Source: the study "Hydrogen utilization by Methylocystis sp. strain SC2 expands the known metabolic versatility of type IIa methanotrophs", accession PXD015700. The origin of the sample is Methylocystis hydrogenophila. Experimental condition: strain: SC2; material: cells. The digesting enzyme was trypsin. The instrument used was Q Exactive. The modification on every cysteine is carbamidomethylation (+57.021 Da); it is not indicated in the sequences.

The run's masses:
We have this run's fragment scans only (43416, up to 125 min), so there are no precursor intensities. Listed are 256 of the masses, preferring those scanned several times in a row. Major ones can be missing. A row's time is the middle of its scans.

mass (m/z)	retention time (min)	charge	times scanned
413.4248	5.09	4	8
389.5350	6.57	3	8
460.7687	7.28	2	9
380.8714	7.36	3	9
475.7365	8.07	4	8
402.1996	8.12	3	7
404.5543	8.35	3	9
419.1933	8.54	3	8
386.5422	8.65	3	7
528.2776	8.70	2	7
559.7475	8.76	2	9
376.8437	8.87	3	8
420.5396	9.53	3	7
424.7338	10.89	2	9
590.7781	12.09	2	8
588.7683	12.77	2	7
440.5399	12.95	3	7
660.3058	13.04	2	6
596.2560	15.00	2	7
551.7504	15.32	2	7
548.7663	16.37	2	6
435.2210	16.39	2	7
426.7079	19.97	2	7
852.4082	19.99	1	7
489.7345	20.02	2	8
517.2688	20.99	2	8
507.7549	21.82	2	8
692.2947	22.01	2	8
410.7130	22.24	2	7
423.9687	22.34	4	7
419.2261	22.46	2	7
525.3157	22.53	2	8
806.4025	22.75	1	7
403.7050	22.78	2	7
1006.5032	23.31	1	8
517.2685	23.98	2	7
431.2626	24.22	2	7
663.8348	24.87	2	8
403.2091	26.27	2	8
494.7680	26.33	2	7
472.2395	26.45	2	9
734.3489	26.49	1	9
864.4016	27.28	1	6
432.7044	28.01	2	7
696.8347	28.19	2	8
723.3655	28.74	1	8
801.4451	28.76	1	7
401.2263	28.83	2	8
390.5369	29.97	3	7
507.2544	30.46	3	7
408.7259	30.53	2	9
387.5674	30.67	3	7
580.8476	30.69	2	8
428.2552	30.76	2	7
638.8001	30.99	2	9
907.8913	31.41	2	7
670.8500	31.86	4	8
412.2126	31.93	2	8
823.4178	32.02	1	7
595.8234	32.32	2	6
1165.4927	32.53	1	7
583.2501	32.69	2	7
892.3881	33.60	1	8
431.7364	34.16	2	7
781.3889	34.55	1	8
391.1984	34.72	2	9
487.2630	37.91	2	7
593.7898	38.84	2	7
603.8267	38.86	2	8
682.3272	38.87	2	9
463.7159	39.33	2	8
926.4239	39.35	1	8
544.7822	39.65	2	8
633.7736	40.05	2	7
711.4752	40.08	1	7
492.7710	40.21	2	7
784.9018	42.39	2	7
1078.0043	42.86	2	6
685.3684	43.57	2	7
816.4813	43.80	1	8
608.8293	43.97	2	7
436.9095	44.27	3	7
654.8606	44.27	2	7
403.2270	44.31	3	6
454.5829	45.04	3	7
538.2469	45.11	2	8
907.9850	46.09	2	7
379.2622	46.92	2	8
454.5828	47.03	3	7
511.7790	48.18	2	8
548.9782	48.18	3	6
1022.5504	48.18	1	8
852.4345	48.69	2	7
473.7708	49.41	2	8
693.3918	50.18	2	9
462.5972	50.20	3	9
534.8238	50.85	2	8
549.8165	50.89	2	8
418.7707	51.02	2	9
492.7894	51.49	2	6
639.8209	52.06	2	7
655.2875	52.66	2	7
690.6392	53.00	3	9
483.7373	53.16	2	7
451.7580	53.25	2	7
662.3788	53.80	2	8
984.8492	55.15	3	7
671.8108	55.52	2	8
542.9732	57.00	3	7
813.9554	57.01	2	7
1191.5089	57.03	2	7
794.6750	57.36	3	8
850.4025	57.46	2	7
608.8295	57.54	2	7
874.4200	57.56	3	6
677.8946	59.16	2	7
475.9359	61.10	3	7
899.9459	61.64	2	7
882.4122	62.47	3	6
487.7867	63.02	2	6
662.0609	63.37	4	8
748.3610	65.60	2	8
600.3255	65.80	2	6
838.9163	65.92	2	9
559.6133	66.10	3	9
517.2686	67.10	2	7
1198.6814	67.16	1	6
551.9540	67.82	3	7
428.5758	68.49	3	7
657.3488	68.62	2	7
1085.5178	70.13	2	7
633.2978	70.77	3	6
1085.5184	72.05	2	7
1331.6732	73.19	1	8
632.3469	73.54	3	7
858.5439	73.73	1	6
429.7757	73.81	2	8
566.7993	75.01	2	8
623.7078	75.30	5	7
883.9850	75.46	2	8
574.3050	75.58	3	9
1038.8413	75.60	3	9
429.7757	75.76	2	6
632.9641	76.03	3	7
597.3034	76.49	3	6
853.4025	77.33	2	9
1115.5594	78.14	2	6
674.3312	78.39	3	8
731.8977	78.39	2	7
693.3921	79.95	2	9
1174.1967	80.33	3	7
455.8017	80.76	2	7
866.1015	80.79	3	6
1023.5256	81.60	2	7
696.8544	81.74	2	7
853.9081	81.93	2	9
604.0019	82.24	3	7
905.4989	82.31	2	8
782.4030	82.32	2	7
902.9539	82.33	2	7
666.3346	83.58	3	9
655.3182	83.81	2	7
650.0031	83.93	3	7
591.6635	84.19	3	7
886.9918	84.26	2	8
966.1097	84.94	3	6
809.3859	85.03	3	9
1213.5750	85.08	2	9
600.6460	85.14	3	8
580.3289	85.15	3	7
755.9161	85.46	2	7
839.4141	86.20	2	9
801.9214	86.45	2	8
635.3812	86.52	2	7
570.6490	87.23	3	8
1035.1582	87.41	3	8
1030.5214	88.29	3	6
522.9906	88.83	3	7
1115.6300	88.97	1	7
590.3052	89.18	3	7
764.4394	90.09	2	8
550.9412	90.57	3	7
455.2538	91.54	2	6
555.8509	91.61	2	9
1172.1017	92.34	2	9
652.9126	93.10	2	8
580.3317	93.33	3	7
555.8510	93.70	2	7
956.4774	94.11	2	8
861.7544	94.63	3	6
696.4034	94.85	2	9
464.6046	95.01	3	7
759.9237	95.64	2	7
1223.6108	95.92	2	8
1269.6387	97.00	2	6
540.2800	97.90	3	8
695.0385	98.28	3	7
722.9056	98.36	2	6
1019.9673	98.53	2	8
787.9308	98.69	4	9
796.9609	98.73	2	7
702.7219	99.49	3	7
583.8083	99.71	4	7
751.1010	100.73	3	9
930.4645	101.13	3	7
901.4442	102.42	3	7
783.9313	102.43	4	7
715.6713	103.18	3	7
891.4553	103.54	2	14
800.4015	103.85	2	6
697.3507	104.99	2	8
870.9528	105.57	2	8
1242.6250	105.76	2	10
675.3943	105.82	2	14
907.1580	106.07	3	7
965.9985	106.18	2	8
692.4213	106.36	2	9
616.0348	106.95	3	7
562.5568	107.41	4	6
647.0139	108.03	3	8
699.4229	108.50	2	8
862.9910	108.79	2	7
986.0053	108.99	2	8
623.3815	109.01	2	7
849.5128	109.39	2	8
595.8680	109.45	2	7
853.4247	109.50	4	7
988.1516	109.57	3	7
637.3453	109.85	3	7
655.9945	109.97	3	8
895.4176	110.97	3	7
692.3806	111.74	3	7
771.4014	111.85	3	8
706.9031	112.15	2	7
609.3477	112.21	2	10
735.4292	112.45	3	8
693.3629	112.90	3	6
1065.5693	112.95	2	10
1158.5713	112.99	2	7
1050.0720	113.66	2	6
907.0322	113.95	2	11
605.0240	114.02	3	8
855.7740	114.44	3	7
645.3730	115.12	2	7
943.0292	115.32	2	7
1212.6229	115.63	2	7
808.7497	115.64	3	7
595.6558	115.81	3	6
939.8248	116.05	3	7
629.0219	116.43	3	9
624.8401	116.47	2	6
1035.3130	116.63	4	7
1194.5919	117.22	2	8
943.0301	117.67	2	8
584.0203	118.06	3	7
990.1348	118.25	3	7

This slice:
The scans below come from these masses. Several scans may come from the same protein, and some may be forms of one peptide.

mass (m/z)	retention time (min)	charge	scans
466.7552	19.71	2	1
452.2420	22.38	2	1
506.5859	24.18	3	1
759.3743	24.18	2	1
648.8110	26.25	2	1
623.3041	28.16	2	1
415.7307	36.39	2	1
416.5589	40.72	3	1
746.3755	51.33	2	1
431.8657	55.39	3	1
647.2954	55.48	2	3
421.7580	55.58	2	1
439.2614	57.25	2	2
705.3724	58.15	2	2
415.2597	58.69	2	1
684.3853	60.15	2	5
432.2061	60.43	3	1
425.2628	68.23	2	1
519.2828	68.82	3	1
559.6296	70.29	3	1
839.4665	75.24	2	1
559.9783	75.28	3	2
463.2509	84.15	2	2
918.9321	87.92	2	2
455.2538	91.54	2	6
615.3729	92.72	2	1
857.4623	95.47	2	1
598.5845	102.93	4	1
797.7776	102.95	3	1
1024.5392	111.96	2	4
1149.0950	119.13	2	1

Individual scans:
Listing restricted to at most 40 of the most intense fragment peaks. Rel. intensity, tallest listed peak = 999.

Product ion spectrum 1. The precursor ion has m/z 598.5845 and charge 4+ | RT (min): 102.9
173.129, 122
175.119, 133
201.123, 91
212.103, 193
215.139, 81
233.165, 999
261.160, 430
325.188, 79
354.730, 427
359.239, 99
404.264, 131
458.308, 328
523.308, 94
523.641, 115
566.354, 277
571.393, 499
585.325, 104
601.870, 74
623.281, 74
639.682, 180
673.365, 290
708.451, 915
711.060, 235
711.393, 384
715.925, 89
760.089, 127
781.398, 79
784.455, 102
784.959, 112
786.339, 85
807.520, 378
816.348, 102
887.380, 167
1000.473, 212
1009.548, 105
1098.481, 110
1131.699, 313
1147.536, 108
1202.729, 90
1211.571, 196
Candidate peptides:
#1 IFITYGEHDLAPNIVHLVLAR: 99%
Marked peaks:
175.12 → y1
212.10 → internal PN
215.14 → internal IT
233.17 → a2
261.16 → b2
325.19 → internal PNI
354.73 → y6^2
359.24 → y3
404.26 → y7^2
458.31 → y4
523.31 → y14^3
523.64 → y14^3 isotope
566.35 → y10^2
571.39 → y5
585.33 → y16^3
601.87 → y11^2
639.68 → y17^3
673.37 → y18^3
708.45 → y6
711.06 → y19^3
711.39 → y19^3 isotope
715.93 → y13^2
760.09 → y20^3
784.46 → y14^2
784.96 → y14^2 isotope
807.52 → y7
1009.55 → y18^2
1131.70 → y10
1202.73 → y11

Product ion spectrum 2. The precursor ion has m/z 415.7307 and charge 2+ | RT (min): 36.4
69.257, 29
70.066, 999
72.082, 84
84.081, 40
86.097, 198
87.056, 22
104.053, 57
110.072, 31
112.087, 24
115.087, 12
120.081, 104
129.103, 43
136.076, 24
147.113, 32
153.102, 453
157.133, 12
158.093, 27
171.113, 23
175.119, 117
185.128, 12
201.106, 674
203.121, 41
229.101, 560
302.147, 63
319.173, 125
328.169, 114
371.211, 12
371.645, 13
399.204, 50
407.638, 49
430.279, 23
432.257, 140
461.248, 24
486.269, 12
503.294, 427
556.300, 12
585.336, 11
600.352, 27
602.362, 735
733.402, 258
Candidate peptides:
#1 PMVAIGSR: 99%
Marked peaks:
70.07 → imm(P)
72.08 → imm(V)
86.10 → imm(L/I)
104.05 → imm(M)
112.09 → imm(R-17)
157.13 → internal AI-28
158.09 → y1-17
171.11 → internal VA
175.12 → y1
185.13 → internal AI
201.11 → a2
229.10 → b2
302.15 → y3-17
319.17 → y3
328.17 → b3
371.21 → a4
399.20 → b4
432.26 → y4
486.27 → y5-17
503.29 → y5
585.34 → y6-17
602.36 → y6
733.40 → y7

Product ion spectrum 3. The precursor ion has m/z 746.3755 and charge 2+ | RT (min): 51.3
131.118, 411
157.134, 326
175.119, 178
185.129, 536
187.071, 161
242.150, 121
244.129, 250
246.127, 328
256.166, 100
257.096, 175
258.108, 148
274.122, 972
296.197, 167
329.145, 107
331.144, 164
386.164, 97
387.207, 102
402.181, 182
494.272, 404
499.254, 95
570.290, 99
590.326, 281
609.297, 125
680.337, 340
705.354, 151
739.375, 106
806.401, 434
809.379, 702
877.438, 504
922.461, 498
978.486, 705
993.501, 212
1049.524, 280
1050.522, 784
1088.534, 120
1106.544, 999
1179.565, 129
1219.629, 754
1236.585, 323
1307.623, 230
Candidate peptides:
#1 LAAGEGAIEADGVYR: 99%
Marked peaks:
157.13 → a2
175.12 → y1
185.13 → b2
242.15 → internal GAI
256.17 → b3
258.11 → internal AGE
329.15 → internal AAGE
494.27 → y4
499.25 → b6
570.29 → b7
609.30 → y5
680.34 → y6
809.38 → y7
922.46 → y8
993.50 → y9
1050.52 → y10
1179.57 → y11
1236.59 → y12
1307.62 → y13

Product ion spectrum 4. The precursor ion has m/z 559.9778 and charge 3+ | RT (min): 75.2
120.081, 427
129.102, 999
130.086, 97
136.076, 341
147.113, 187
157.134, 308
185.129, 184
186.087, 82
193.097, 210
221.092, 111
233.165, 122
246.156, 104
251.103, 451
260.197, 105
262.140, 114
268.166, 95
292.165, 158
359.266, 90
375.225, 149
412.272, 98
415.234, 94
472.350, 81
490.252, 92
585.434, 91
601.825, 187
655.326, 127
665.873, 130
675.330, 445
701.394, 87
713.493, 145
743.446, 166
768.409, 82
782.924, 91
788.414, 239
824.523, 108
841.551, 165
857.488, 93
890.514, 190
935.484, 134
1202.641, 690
Candidate peptides:
#1 IAYKPGLFLNADLDK: 99%
Marked peaks:
120.08 → imm(F)
129.10 → y1-18
130.09 → y1-17
136.08 → imm(Y)
147.11 → y1
157.13 → a2
185.13 → b2
186.09 → internal NA
262.14 → y2
268.17 → internal PGL
292.17 → internal YK
375.23 → y3
415.23 → internal PGLF
490.25 → y4
601.83 → y11^2
665.87 → y12^2
675.33 → y6
743.45 → b7
782.92 → y14^2
788.41 → y7
890.51 → b8
935.48 → y8
1202.64 → y11

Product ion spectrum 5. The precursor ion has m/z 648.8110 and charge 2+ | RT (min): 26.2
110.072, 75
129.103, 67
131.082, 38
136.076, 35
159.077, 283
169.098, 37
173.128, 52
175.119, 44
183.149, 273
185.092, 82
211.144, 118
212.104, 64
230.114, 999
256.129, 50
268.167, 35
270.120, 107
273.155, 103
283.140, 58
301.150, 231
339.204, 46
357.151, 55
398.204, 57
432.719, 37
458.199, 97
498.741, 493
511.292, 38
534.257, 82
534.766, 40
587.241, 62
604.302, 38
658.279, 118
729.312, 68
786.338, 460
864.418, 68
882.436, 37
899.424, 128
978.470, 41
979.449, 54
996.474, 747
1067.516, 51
Candidate peptides:
#1 TGAAPIGAAE[Methyl]SSHN: 50%
Marked peaks:
110.07 → imm(H)
131.08 → a2
159.08 → b2
169.10 → internal AP
183.15 → internal PI-28
211.14 → internal PI
212.10 → b3-18
230.11 → b3
268.17 → internal PIG
270.12 → y2
273.16 → a4
283.14 → b4-18
301.15 → b4
339.20 → internal APIG
357.15 → y3
398.20 → b5
498.74 → y10^2
511.29 → b6
534.26 → y11^2
587.24 → y5
658.28 → y6
729.31 → y7
786.34 → y8
899.42 → y9
978.47 → y10-18
979.45 → y10-17
996.47 → y10
1067.52 → y11

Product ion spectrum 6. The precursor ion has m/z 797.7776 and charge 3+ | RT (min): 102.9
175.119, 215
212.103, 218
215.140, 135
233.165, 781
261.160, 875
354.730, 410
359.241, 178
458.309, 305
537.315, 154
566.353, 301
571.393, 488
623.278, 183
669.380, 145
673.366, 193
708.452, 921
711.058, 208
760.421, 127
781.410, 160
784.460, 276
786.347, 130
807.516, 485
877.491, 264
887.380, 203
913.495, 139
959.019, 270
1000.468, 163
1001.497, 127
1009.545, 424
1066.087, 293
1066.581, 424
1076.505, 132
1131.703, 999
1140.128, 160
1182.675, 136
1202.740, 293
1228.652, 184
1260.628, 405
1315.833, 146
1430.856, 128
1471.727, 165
Same neutral mass as scan 1, in a different charge state and at about the same time. The peaks in common include scan 1's y7, y10, y10^2, y11, y14^2, y18^2, y18^3 and y19^3.
Candidate peptides:
#1 IFITYGEHDLAPNIVHLVLAR: 99%
Marked peaks:
175.12 → y1
212.10 → internal PN
215.14 → internal IT
233.17 → a2
261.16 → b2
354.73 → y6^2
359.24 → y3
458.31 → y4
566.35 → y10^2
571.39 → y5
673.37 → y18^3
708.45 → y6
711.06 → y19^3
784.46 → y14^2
807.52 → y7
877.49 → y16^2
959.02 → y17^2
1009.55 → y18^2
1066.09 → y19^2
1066.58 → y19^2 isotope
1076.51 → b9
1131.70 → y10
1202.74 → y11
1260.63 → b11
1315.83 → y12
1430.86 → y13
1471.73 → b13

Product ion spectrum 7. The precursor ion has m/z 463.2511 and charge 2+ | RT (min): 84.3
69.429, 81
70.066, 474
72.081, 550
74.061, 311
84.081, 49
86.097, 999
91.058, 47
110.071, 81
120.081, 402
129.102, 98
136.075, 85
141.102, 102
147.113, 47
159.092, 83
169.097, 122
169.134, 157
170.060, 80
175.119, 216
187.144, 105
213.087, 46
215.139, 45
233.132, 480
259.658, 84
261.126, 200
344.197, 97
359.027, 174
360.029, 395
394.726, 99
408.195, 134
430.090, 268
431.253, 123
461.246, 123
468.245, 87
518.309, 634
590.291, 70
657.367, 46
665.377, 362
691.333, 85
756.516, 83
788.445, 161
Candidate peptides:
#1 M[Oxidation]LFPFVR: 90%
Marked peaks:
70.07 → imm(P)
72.08 → imm(V)
86.10 → imm(L/I)
120.08 → imm(F)
175.12 → y1
233.13 → a2
259.66 → y4^2
261.13 → b2
344.20 → b3-64
408.20 → b3
431.25 → prec-64^2
518.31 → y4
665.38 → y5

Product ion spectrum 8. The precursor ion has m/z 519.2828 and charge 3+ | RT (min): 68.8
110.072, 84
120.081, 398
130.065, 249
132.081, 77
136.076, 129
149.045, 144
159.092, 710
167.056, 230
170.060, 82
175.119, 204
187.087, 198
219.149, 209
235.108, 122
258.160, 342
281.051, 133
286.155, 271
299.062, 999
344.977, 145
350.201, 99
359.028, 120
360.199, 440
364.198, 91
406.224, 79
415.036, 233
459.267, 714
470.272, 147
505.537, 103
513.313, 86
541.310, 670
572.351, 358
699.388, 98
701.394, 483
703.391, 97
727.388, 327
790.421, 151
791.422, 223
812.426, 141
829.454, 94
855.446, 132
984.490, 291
Candidate peptides: no confident match

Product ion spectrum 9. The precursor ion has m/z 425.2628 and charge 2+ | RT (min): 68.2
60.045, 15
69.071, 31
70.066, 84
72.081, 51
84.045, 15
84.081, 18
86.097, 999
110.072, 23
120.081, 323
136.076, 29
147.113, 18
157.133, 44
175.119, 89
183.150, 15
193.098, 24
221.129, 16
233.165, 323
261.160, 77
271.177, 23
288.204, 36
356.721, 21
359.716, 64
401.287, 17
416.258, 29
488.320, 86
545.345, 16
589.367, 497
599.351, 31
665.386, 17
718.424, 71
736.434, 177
Candidate peptides:
#1 IFTSLLR: 99%
Marked peaks:
60.05 → imm(S)
86.10 → imm(L/I)
120.08 → imm(F)
175.12 → y1
233.17 → a2
261.16 → b2
271.18 → y2-17
288.20 → y2
359.72 → y6-18^2
401.29 → y3
416.26 → prec-18^2
488.32 → y4
589.37 → y5
718.42 → y6-18
736.43 → y6

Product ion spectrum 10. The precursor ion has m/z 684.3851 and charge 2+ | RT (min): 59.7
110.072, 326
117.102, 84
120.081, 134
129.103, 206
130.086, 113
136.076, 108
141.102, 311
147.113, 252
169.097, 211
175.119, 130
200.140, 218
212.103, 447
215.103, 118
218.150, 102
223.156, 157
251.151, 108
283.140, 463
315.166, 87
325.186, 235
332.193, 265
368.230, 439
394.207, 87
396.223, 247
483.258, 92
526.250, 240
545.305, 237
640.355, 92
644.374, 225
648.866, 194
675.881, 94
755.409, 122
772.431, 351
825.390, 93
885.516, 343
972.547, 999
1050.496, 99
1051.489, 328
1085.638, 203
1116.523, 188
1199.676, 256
Candidate peptides:
#1 APNISIQVNVNAK: 99%
Marked peaks:
129.10 → y1-18
130.09 → y1-17
141.10 → a2
147.11 → y1
169.10 → b2
200.14 → y2-18
212.10 → internal PN
218.15 → y2
283.14 → b3
315.17 → y3-17
325.19 → internal PNI
332.19 → y3
368.23 → a4
396.22 → b4
483.26 → b5
545.31 → y5
640.36 → y12-17^2
644.37 → y6
648.87 → y12^2
755.41 → y7-17
772.43 → y7
885.52 → y8
972.55 → y9
1085.64 → y10
1199.68 → y11

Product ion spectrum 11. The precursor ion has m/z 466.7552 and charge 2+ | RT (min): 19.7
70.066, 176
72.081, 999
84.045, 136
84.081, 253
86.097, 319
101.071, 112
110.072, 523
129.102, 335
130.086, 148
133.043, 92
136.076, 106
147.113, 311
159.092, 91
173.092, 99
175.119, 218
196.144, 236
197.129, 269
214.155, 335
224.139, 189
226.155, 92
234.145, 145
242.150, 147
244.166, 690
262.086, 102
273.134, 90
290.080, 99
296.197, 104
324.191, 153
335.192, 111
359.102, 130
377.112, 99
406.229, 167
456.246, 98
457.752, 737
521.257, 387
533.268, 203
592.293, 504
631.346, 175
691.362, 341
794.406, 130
Candidate peptides:
#1 QLVADATSK: 99%
Marked peaks:
72.08 → imm(V)
84.05 → imm(Q-17)
84.08 → imm(K-17)
86.10 → imm(L/I)
101.07 → a1
129.10 → y1-18
130.09 → y1-17
147.11 → y1
173.09 → internal AT
214.16 → a2
224.14 → b2-18
234.15 → y2
242.15 → b2
324.19 → b3-17
335.19 → y3
406.23 → y4
457.75 → prec-18^2
521.26 → y5
592.29 → y6
691.36 → y7

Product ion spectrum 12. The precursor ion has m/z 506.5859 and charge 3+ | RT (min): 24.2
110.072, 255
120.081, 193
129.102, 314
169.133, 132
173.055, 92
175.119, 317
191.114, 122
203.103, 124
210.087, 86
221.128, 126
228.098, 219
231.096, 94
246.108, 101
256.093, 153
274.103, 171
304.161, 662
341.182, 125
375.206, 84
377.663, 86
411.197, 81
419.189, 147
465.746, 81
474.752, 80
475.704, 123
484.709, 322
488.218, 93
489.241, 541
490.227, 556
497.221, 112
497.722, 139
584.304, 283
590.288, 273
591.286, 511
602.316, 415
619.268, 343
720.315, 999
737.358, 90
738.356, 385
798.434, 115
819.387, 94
Candidate peptides:
#1 LKGDTSPVTEADER: 99%
Marked peaks:
173.06 → internal GD
175.12 → y1
203.10 → internal TE-28
231.10 → internal TE
256.09 → internal GDT-18
274.10 → internal GDT
304.16 → y2
341.18 → b7-18^2
419.19 → y3
490.23 → y4
584.30 → b6-18
602.32 → b6
619.27 → y5
720.32 → y6
798.43 → b8
819.39 → y7

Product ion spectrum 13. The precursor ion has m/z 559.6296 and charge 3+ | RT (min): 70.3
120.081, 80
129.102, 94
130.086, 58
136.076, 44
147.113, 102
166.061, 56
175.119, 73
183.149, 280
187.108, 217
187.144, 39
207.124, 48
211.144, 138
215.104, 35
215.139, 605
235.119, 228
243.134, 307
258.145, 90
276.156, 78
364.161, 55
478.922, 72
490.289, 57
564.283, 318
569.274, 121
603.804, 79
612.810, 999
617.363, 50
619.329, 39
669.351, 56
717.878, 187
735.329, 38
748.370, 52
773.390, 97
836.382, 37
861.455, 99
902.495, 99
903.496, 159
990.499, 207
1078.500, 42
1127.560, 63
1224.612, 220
Candidate peptides:
#1 IEPLPHELEETIEK: 99%
Marked peaks:
129.10 → y1-18
130.09 → y1-17
147.11 → y1
183.15 → internal PL-28
207.12 → internal PH-28
211.14 → internal PL
215.14 → a2
235.12 → internal PH
243.13 → b2
258.15 → y2-18
276.16 → y2
364.16 → internal PHE
478.92 → y12^3
490.29 → y4
564.28 → y9^2
603.80 → y10-18^2
612.81 → y10^2
619.33 → y5
669.35 → y11^2
717.88 → y12^2
735.33 → internal PHELEE
748.37 → y6
773.39 → y13-18^2
861.46 → y7
990.50 → y8
1127.56 → y9
1224.61 → y10

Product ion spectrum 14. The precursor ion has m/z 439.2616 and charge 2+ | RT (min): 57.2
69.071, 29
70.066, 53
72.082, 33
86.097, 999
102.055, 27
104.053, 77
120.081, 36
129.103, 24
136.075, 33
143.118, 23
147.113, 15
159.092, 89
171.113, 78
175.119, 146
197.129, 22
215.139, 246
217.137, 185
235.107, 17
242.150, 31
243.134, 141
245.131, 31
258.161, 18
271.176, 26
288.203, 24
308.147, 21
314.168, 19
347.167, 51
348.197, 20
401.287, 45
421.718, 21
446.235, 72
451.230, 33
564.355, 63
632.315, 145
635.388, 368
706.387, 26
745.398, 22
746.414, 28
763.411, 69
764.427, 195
Candidate peptides:
#1 IEAYLLR: 99%
Marked peaks:
86.10 → imm(L/I)
102.06 → imm(E)
136.08 → imm(Y)
175.12 → y1
215.14 → a2
235.11 → internal AY
243.13 → b2
271.18 → y2-17
288.20 → y2
314.17 → b3
401.29 → y3
564.36 → y4
635.39 → y5
746.41 → y6-18
764.43 → y6

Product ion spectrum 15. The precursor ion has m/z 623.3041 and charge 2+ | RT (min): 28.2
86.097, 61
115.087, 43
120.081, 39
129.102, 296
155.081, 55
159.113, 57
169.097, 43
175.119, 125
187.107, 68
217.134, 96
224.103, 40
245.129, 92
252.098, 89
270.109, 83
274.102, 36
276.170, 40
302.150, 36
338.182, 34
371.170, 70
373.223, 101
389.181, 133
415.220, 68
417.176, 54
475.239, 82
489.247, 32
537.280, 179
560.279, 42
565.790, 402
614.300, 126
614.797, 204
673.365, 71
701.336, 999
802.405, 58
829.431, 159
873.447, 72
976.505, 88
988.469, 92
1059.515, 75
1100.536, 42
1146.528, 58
Candidate peptides:
#1 VSADAELQEQR: 99%
Marked peaks:
86.10 → imm(L/I)
159.11 → a2
169.10 → b2-18
175.12 → y1
187.11 → b2
274.10 → internal SAD
560.28 → y4
614.30 → prec-18^2
614.80 → prec-17^2
673.37 → y5
802.41 → y6
873.45 → y7
988.47 → y8
1059.52 → y9
1146.53 → y10

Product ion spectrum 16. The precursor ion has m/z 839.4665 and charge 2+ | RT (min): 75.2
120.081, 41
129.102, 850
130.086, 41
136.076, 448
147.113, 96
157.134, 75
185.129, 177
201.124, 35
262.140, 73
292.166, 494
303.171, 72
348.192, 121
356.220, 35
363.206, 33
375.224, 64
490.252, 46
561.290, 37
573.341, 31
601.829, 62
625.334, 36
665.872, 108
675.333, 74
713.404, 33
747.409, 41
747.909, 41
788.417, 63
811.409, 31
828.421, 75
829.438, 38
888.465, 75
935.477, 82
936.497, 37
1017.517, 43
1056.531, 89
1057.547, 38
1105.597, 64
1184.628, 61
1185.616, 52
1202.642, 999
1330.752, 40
Same neutral mass as scan 4, in a different charge state and at about the same time. The peaks in common include scan 4's y3, y4, y6, y7, y8, y11, y11^2 and y12^2.
Candidate peptides:
#1 IAYKPGLFLNADLDK: 99%
Marked peaks:
120.08 → imm(F)
129.10 → y1-18
130.09 → y1-17
136.08 → imm(Y)
147.11 → y1
157.13 → a2
185.13 → b2
262.14 → y2
292.17 → internal YK
348.19 → b3
363.21 → internal AYK
375.22 → y3
490.25 → y4
561.29 → y5
573.34 → b5
601.83 → y11^2
665.87 → y12^2
675.33 → y6
747.41 → y13^2
747.91 → y13^2 isotope
788.42 → y7
935.48 → y8
1105.60 → y10
1184.63 → y11-18
1185.62 → y11-17
1202.64 → y11
1330.75 → y12

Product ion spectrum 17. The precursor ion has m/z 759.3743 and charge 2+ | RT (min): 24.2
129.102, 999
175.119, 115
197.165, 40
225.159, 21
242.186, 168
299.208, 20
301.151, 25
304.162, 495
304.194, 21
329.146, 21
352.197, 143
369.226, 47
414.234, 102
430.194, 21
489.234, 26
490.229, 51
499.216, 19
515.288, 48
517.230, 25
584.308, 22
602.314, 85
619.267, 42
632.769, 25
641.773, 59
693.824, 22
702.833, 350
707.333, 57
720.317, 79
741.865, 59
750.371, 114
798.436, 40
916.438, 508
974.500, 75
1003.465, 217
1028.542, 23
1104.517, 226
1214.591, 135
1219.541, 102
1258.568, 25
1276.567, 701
Same neutral mass as scan 12, in a different charge state and at about the same time. Shared peaks include scan 12's b6, b8, y1, y2, y4, y5 and y6.
Candidate peptides:
#1 LKGDTSPVTEADER: 99%
Marked peaks:
175.12 → y1
225.16 → b2-17
242.19 → b2
299.21 → b3
301.15 → internal KGD
304.16 → y2
414.23 → b4
490.23 → y4
584.31 → b6-18
602.31 → b6
619.27 → y5
693.82 → y13-18^2
702.83 → y13^2
720.32 → y6
750.37 → prec-18^2
798.44 → b8
916.44 → y8
1003.47 → y9
1104.52 → y10
1214.59 → b12
1219.54 → y11
1276.57 → y12

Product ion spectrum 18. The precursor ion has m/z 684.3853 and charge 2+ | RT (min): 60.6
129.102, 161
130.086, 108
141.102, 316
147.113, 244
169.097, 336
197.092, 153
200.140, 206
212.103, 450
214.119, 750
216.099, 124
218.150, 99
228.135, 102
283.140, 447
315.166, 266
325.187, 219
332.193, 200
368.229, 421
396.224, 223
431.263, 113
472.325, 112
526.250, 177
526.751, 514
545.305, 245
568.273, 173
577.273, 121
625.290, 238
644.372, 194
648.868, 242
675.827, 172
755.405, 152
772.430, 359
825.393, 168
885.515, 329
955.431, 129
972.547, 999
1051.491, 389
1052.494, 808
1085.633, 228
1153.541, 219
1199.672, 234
Same precursor as scan 10. The peaks in common include that scan's y5, y6, y7, y8, y9, y10, y11 and y12^2.
Candidate peptides:
#1 APNISIQVNVNAK: 99%
Marked peaks:
129.10 → y1-18
130.09 → y1-17
141.10 → a2
147.11 → y1
169.10 → b2
200.14 → y2-18
212.10 → internal PN
214.12 → internal VN
218.15 → y2
228.14 → internal NI
283.14 → b3
315.17 → y3-17
325.19 → internal PNI
332.19 → y3
368.23 → a4
396.22 → b4
431.26 → y4
545.31 → y5
644.37 → y6
648.87 → y12^2
755.41 → y7-17
772.43 → y7
885.52 → y8
972.55 → y9
1085.63 → y10
1199.67 → y11

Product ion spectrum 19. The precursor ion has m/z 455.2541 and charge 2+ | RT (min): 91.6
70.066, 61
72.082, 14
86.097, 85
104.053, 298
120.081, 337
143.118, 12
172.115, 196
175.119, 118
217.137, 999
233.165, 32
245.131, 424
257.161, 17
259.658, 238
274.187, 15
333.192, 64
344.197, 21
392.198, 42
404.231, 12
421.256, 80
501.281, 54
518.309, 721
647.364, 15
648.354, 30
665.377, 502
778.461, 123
Compared with scan 7, this peptide measures about 15.99 Da lighter. The peaks in common include scan 7's y1, y4, y4^2 and y5. Shifted by that mass: that scan's b2 to 245.13, b3 to 392.20.
Candidate peptides:
#1 MLFPFVR: 99%
Marked peaks:
70.07 → imm(P)
72.08 → imm(V)
86.10 → imm(L/I)
104.05 → imm(M)
120.08 → imm(F)
175.12 → y1
217.14 → a2
245.13 → b2
257.16 → y2-17
259.66 → y4^2
274.19 → y2
333.19 → y5^2
344.20 → internal PFV
392.20 → b3
404.23 → y3-17
421.26 → y3
501.28 → y4-17
518.31 → y4
648.35 → y5-17
665.38 → y5
778.46 → y6

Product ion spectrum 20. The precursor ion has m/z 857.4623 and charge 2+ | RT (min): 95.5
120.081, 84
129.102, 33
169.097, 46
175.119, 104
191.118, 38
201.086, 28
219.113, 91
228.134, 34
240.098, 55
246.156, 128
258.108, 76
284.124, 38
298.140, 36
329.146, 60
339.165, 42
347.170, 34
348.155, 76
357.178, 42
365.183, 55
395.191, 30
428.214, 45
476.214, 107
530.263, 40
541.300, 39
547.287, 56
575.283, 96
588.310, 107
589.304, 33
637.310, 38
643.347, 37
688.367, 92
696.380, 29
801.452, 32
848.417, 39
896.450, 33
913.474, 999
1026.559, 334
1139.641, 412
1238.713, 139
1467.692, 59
Candidate peptides:
#1 FAEQVLLPLDQIGDR: 99%
Marked peaks:
120.08 → imm(F)
175.12 → y1
191.12 → a2
201.09 → internal AE
219.11 → b2
228.13 → internal QV
240.10 → internal EQ-18
258.11 → internal EQ
329.15 → internal AEQ
339.17 → internal EQV-18
347.17 → y3
348.16 → b3
357.18 → internal EQV
428.21 → internal AEQV
476.21 → b4
547.29 → a5
575.28 → b5
588.31 → y5
688.37 → b6
801.45 → b7
896.45 → y8-17
913.47 → y8
1026.56 → y9
1139.64 → y10
1238.71 → y11

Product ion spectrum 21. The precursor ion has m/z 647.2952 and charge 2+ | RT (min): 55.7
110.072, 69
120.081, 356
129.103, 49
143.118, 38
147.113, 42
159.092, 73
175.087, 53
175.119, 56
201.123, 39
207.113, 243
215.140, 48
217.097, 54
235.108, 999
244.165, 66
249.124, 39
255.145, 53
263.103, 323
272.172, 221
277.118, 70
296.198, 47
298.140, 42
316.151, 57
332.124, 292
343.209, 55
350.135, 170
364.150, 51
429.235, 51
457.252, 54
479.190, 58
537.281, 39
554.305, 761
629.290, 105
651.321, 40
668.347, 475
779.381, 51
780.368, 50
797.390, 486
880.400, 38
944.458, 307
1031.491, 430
Candidate peptides:
#1 DFSFENPNAPR: 99%
Marked peaks:
120.08 → imm(F)
175.12 → y1
235.11 → a2
249.12 → internal FE-28
255.15 → y2-17
263.10 → b2
272.17 → y2
277.12 → internal FE
332.12 → b3-18
343.21 → y3
350.14 → b3
364.15 → internal SFE
457.25 → y4
479.19 → b4-18
537.28 → y5-17
554.31 → y5
651.32 → y6-17
668.35 → y6
779.38 → y7-18
780.37 → y7-17
797.39 → y7
944.46 → y8
1031.49 → y9

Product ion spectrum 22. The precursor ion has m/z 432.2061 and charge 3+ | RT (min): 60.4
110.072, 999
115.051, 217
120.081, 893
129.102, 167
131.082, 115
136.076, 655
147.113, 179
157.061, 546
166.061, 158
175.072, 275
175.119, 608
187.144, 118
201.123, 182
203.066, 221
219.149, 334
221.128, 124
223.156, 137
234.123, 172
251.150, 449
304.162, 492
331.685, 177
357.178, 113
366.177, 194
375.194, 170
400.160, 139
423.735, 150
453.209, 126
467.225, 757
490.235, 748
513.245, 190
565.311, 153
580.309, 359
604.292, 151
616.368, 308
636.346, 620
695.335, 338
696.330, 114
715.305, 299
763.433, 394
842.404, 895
Candidate peptides:
#1 SDLHFDLYER: 99%
Marked peaks:
110.07 → imm(H)
120.08 → imm(F)
136.08 → imm(Y)
175.07 → a2
175.12 → y1
203.07 → b2
223.16 → internal LH-28
251.15 → internal LH
304.16 → y2
366.18 → internal DLH
400.16 → internal HFD
453.21 → b4
467.23 → y3
490.24 → y7^2
513.25 → internal DLHF
580.31 → y4
604.29 → y9^2
695.34 → y5
715.31 → b6
842.40 → y6

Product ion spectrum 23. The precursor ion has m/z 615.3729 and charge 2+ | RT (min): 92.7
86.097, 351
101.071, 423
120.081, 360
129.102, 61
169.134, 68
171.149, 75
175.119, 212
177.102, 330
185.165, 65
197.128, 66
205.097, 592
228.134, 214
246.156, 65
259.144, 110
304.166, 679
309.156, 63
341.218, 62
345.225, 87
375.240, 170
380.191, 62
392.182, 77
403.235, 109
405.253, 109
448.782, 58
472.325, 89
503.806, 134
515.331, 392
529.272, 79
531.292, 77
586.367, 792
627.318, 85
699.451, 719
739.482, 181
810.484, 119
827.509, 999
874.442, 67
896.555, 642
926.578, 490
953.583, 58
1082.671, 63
Candidate peptides:
#1 FGVVQIAGLVAR: 99%
Marked peaks:
86.10 → imm(L/I)
101.07 → imm(Q)
120.08 → imm(F)
175.12 → y1
177.10 → a2
205.10 → b2
228.13 → internal VQ
246.16 → y2
304.17 → b3
341.22 → internal VQI
345.23 → y3
375.24 → a4
403.24 → b4
515.33 → y5
531.29 → b5
586.37 → y6
699.45 → y7
810.48 → y8-17
827.51 → y8
926.58 → y9
1082.67 → y11

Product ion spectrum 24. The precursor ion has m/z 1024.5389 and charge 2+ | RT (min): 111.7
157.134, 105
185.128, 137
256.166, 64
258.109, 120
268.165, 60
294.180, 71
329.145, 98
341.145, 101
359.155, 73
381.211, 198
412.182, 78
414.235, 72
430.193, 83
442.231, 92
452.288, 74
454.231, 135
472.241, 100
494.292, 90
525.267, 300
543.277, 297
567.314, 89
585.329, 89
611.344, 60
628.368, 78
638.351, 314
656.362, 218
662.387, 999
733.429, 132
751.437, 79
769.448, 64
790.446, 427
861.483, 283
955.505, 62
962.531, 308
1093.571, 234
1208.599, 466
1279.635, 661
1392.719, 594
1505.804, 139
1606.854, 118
Candidate peptides:
#1 AIAGETILADMTAGAPALSFK: 99%
Marked peaks:
157.13 → a2
185.13 → b2
256.17 → b3
258.11 → internal AGE
294.18 → y2
359.16 → internal AGET
381.21 → y3
414.24 → a5
442.23 → b5
525.27 → b6-18
543.28 → b6
628.37 → a7
638.35 → b7-18
656.36 → b7
662.39 → y6
733.43 → y7
751.44 → b8-18
769.45 → b8
790.45 → y8
861.48 → y9
955.51 → b10
962.53 → y10
1093.57 → y11
1208.60 → y12
1279.64 → y13
1392.72 → y14
1505.80 → y15
1606.85 → y16

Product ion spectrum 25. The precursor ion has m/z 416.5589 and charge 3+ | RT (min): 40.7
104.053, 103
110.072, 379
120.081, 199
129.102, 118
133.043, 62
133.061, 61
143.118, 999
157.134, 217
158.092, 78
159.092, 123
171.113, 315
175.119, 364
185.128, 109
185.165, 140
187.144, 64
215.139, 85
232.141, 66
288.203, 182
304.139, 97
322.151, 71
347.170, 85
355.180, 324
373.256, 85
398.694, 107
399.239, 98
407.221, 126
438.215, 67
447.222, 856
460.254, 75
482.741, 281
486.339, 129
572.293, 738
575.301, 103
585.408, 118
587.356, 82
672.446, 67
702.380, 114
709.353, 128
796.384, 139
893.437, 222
Candidate peptides: unknown

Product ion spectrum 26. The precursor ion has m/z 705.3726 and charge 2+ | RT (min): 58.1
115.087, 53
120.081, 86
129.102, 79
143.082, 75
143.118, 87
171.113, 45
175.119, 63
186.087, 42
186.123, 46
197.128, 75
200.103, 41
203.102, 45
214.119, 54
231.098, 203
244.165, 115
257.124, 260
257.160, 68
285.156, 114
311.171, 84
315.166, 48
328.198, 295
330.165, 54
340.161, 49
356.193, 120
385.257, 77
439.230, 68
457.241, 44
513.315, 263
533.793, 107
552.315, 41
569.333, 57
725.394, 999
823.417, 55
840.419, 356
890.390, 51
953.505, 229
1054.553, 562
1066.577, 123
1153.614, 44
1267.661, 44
Candidate peptides:
#1 AAGGVTLDPDGAPLR: 99%
Marked peaks:
115.09 → a2
143.08 → b2
175.12 → y1
186.09 → internal AGG
200.10 → b3
214.12 → internal GGV
257.12 → b4
285.16 → internal AGGV
315.17 → internal GGVT
328.20 → a5
330.17 → internal TLD
356.19 → b5
385.26 → y3
439.23 → b6-18
457.24 → b6
513.32 → y5
552.32 → b7-18
725.39 → y7
840.42 → y8
953.51 → y9
1054.55 → y10
1153.61 → y11
1267.66 → y13

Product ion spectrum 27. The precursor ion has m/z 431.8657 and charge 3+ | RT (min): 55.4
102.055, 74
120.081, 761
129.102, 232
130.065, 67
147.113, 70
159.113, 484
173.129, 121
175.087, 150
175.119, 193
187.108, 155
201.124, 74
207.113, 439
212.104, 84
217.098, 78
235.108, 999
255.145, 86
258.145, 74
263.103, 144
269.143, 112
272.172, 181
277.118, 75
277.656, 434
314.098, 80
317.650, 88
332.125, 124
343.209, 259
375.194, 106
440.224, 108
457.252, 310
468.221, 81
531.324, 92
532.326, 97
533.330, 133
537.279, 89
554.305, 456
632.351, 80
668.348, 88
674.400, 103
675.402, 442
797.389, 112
Same neutral mass as scan 21, at another charge and at about the same time. Recurring here: scan 21's b2, y1, y2, y3, y4, y5, y6 and y7.
Candidate peptides:
#1 DFSFENPNAPR: 99%
Marked peaks:
102.06 → imm(E)
120.08 → imm(F)
175.12 → y1
212.10 → internal NP
235.11 → a2
255.15 → y2-17
263.10 → b2
269.14 → y5-17^2
272.17 → y2
277.12 → internal FE
277.66 → y5^2
332.13 → b3-18
343.21 → y3
440.22 → y4-17
457.25 → y4
537.28 → y5-17
554.31 → y5
668.35 → y6
797.39 → y7

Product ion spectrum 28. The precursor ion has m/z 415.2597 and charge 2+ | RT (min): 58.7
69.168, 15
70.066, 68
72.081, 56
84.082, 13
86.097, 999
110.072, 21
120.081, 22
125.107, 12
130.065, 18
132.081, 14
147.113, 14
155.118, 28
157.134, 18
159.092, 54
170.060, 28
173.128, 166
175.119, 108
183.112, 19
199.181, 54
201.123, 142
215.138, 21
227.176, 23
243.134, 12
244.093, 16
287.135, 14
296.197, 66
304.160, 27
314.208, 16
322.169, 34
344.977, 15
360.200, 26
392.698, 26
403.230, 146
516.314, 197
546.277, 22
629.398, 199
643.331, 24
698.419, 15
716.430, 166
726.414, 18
Candidate peptides:
#1 LSLLVER: 99%
Marked peaks:
72.08 → imm(V)
86.10 → imm(L/I)
173.13 → a2
175.12 → y1
183.11 → b2-18
199.18 → internal LL-28
201.12 → b2
227.18 → internal LL
287.14 → y2-17
296.20 → b3-18
304.16 → y2
314.21 → b3
403.23 → y3
516.31 → y4
629.40 → y5
698.42 → y6-18
716.43 → y6

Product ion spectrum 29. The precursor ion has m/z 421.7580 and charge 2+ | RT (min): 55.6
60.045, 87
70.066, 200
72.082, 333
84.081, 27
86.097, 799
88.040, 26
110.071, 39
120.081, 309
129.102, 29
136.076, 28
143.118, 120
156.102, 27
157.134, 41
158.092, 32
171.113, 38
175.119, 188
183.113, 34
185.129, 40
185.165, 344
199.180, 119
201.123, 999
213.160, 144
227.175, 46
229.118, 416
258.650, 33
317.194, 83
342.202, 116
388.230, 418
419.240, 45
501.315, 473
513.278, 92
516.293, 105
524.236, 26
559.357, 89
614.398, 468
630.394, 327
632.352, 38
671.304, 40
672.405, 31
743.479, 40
Candidate peptides:
#1 DILLAAAR: 99%
Marked peaks:
86.10 → imm(L/I)
88.04 → a1
157.13 → internal LA-28
158.09 → y1-17
175.12 → y1
185.13 → internal LA
199.18 → internal IL-28
201.12 → a2
227.18 → internal IL
229.12 → b2
317.19 → y3
342.20 → b3
388.23 → y4
501.32 → y5
614.40 → y6

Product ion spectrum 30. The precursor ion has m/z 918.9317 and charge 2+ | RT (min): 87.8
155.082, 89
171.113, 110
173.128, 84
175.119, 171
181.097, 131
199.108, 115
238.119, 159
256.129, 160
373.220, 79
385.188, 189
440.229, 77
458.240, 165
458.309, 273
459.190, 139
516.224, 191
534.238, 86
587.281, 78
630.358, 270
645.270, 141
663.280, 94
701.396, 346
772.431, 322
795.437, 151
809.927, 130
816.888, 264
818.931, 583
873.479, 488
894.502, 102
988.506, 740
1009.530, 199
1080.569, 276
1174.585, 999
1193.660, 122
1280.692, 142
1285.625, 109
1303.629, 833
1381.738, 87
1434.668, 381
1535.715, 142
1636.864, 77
Candidate peptides:
#1 FGPTMEWDTAAGDAVLR: 99%
Marked peaks:
155.08 → internal GP
171.11 → internal AV
175.12 → y1
181.10 → internal PT-18
199.11 → internal PT
238.12 → internal GPT-18
256.13 → internal GPT
385.19 → b4-18
458.31 → y4
459.19 → internal PTME
516.22 → b5-18
534.24 → b5
630.36 → y6
645.27 → b6-18
663.28 → b6
701.40 → y7
772.43 → y8
816.89 → y15^2
873.48 → y9
988.51 → y10
1174.59 → y11
1285.63 → y12-18
1303.63 → y12
1434.67 → y13
1535.72 → y14
Probable second peptide in the scan: SLPGTTSLADVTLSGVYR (2+), giving y7 795.44, y8 894.50, y9 1009.53, y10 1080.57, y11 1193.66, y12 1280.69, y13 1381.74, y16 1636.86

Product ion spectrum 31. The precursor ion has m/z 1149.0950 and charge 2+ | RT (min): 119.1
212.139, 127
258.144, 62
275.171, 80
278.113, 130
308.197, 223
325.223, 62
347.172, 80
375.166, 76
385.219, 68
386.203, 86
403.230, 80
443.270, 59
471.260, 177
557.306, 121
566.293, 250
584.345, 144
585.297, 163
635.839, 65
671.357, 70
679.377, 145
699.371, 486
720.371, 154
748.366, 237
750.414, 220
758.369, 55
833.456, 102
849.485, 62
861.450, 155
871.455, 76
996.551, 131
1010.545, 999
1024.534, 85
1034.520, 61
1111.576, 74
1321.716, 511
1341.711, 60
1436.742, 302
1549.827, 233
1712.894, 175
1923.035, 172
Candidate peptides:
#1 GGYPPLYIDPIDFVALYQQK: 99%
Marked peaks:
258.14 → y2-17
275.17 → y2
278.11 → b3
308.20 → internal PPL
347.17 → a4
375.17 → b4
385.22 → y3-18
386.20 → y3-17
403.23 → y3
471.26 → internal YPPL
566.29 → y4
584.35 → internal PPLYI
679.38 → y5
699.37 → internal PPLYID
720.37 → a7
748.37 → b7
750.41 → y6
833.46 → a8
849.49 → y7
861.45 → b8
996.55 → y8
1010.55 → y17^2
1111.58 → y9
1321.72 → y11
1436.74 → y12
1549.83 → y13
1712.89 → y14
1923.04 → y16

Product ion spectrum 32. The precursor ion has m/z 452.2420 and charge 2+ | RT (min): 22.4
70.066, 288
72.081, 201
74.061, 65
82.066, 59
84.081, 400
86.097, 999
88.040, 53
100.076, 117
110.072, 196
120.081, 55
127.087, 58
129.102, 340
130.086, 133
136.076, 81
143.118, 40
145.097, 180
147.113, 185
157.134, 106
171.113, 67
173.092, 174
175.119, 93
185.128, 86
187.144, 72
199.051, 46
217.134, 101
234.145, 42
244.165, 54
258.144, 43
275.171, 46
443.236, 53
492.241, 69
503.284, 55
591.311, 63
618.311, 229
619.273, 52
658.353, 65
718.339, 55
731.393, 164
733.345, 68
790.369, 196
Candidate peptides:
#1 ATLDEVQK: 99%
Marked peaks:
72.08 → imm(V)
74.06 → imm(T)
84.08 → imm(K-17)
86.10 → imm(L/I)
88.04 → imm(D)
129.10 → y1-18
130.09 → y1-17
145.10 → a2
147.11 → y1
173.09 → b2
258.14 → y2-17
275.17 → y2
443.24 → prec-18^2
503.28 → y4
618.31 → y5
731.39 → y6

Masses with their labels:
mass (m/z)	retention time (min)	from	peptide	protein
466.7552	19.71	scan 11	QLVADATSK	secB
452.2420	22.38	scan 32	ATLDEVQK	DUF3772 domain-containing protein (A0ABX6ELQ3)
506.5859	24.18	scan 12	LKGDTSPVTEADER	cysQ
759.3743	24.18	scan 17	LKGDTSPVTEADER	cysQ
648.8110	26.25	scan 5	TGAAPIGAAE[Methyl]SSHN (only a guess)	2-oxoadipate dioxygenase/decarboxylase (A0ABX6EG83), if the peptide is right
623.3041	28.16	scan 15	VSADAELQEQR	DUF3772 domain-containing protein (A0ABX6ELQ3)
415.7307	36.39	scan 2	PMVAIGSR	psd
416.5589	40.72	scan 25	unknown	-
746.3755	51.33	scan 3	LAAGEGAIEADGVYR	3-methylmercaptopropionyl-CoA dehydrogenase (A0A3G8M6X6)
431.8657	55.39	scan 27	DFSFENPNAPR	secB
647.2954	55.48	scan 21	DFSFENPNAPR	secB
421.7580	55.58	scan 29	DILLAAAR	DUF3772 domain-containing protein (A0ABX6ELQ3)
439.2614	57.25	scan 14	IEAYLLR	cysQ
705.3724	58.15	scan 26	AAGGVTLDPDGAPLR	cysQ
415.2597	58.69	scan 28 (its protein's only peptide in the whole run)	LSLLVER	Uncharacterized protein (A0A3G8M3J6) (rests on one peptide)
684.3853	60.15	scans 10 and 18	APNISIQVNVNAK	secB
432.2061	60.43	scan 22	SDLHFDLYER	DUF3772 domain-containing protein (A0ABX6ELQ3)
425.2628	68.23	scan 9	IFTSLLR	2-oxoadipate dioxygenase/decarboxylase (A0ABX6EG83)
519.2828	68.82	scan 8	unknown	-
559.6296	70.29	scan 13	IEPLPHELEETIEK	DUF3772 domain-containing protein (A0ABX6ELQ3)
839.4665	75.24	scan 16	IAYKPGLFLNADLDK	psd
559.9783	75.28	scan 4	IAYKPGLFLNADLDK	psd
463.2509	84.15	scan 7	M[Oxidation]LFPFVR	secB
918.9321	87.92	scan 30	FGPTMEWDTAAGDAVLR	cysQ
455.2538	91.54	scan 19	MLFPFVR	secB
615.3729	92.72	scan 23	FGVVQIAGLVAR	psd
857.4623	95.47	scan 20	FAEQVLLPLDQIGDR	3-methylmercaptopropionyl-CoA dehydrogenase (A0A3G8M6X6)
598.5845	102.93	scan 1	IFITYGEHDLAPNIVHLVLAR	3-methylmercaptopropionyl-CoA dehydrogenase (A0A3G8M6X6)
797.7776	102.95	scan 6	IFITYGEHDLAPNIVHLVLAR	3-methylmercaptopropionyl-CoA dehydrogenase (A0A3G8M6X6)
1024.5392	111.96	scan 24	AIAGETILADMTAGAPALSFK	psd
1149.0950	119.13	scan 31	GGYPPLYIDPIDFVALYQQK	secB

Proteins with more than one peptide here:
- Scans 1, 3, 6 and 20: 3 peptides of 3-methylmercaptopropionyl-CoA dehydrogenase (EHO51_09075, A0A3G8M6X6, Methylocystis rosea). These scans cover residues 16-30, 47-61 and 194-214 of its 579 residues.
- Scans 2, 4, 16, 23 and 24: 4 peptides of Phosphatidylserine decarboxylase proenzyme (psd, A0ABX6EMZ2, Methylocystis rosea). These scans cover residues 138-152, 171-182 and 219-247 of its 249 residues.
- Scans 7, 10, 11, 18, 19, 21, 27 and 31: 5 peptides of Protein-export protein SecB (secB, A0ABX6EHH8, Methylocystis rosea). These scans cover residues 28-38, 46-58 and 114-149 of its 162 residues.
- Scans 12, 14, 17, 26 and 30: 4 peptides of 3'(2'),5'-bisphosphate nucleotidase CysQ (cysQ, A0ABX6EHP0, Methylocystis rosea). These scans cover residues 47-67 and 225-256 of its 285 residues.
- Scans 13, 15, 22, 29 and 32: 5 peptides of DUF3772 domain-containing protein (F7D13_13405, A0ABX6ELQ3, Methylocystis rosea). These scans cover residues 41-48, 67-80, 161-171, 761-768 and 810-819 of its 891 residues.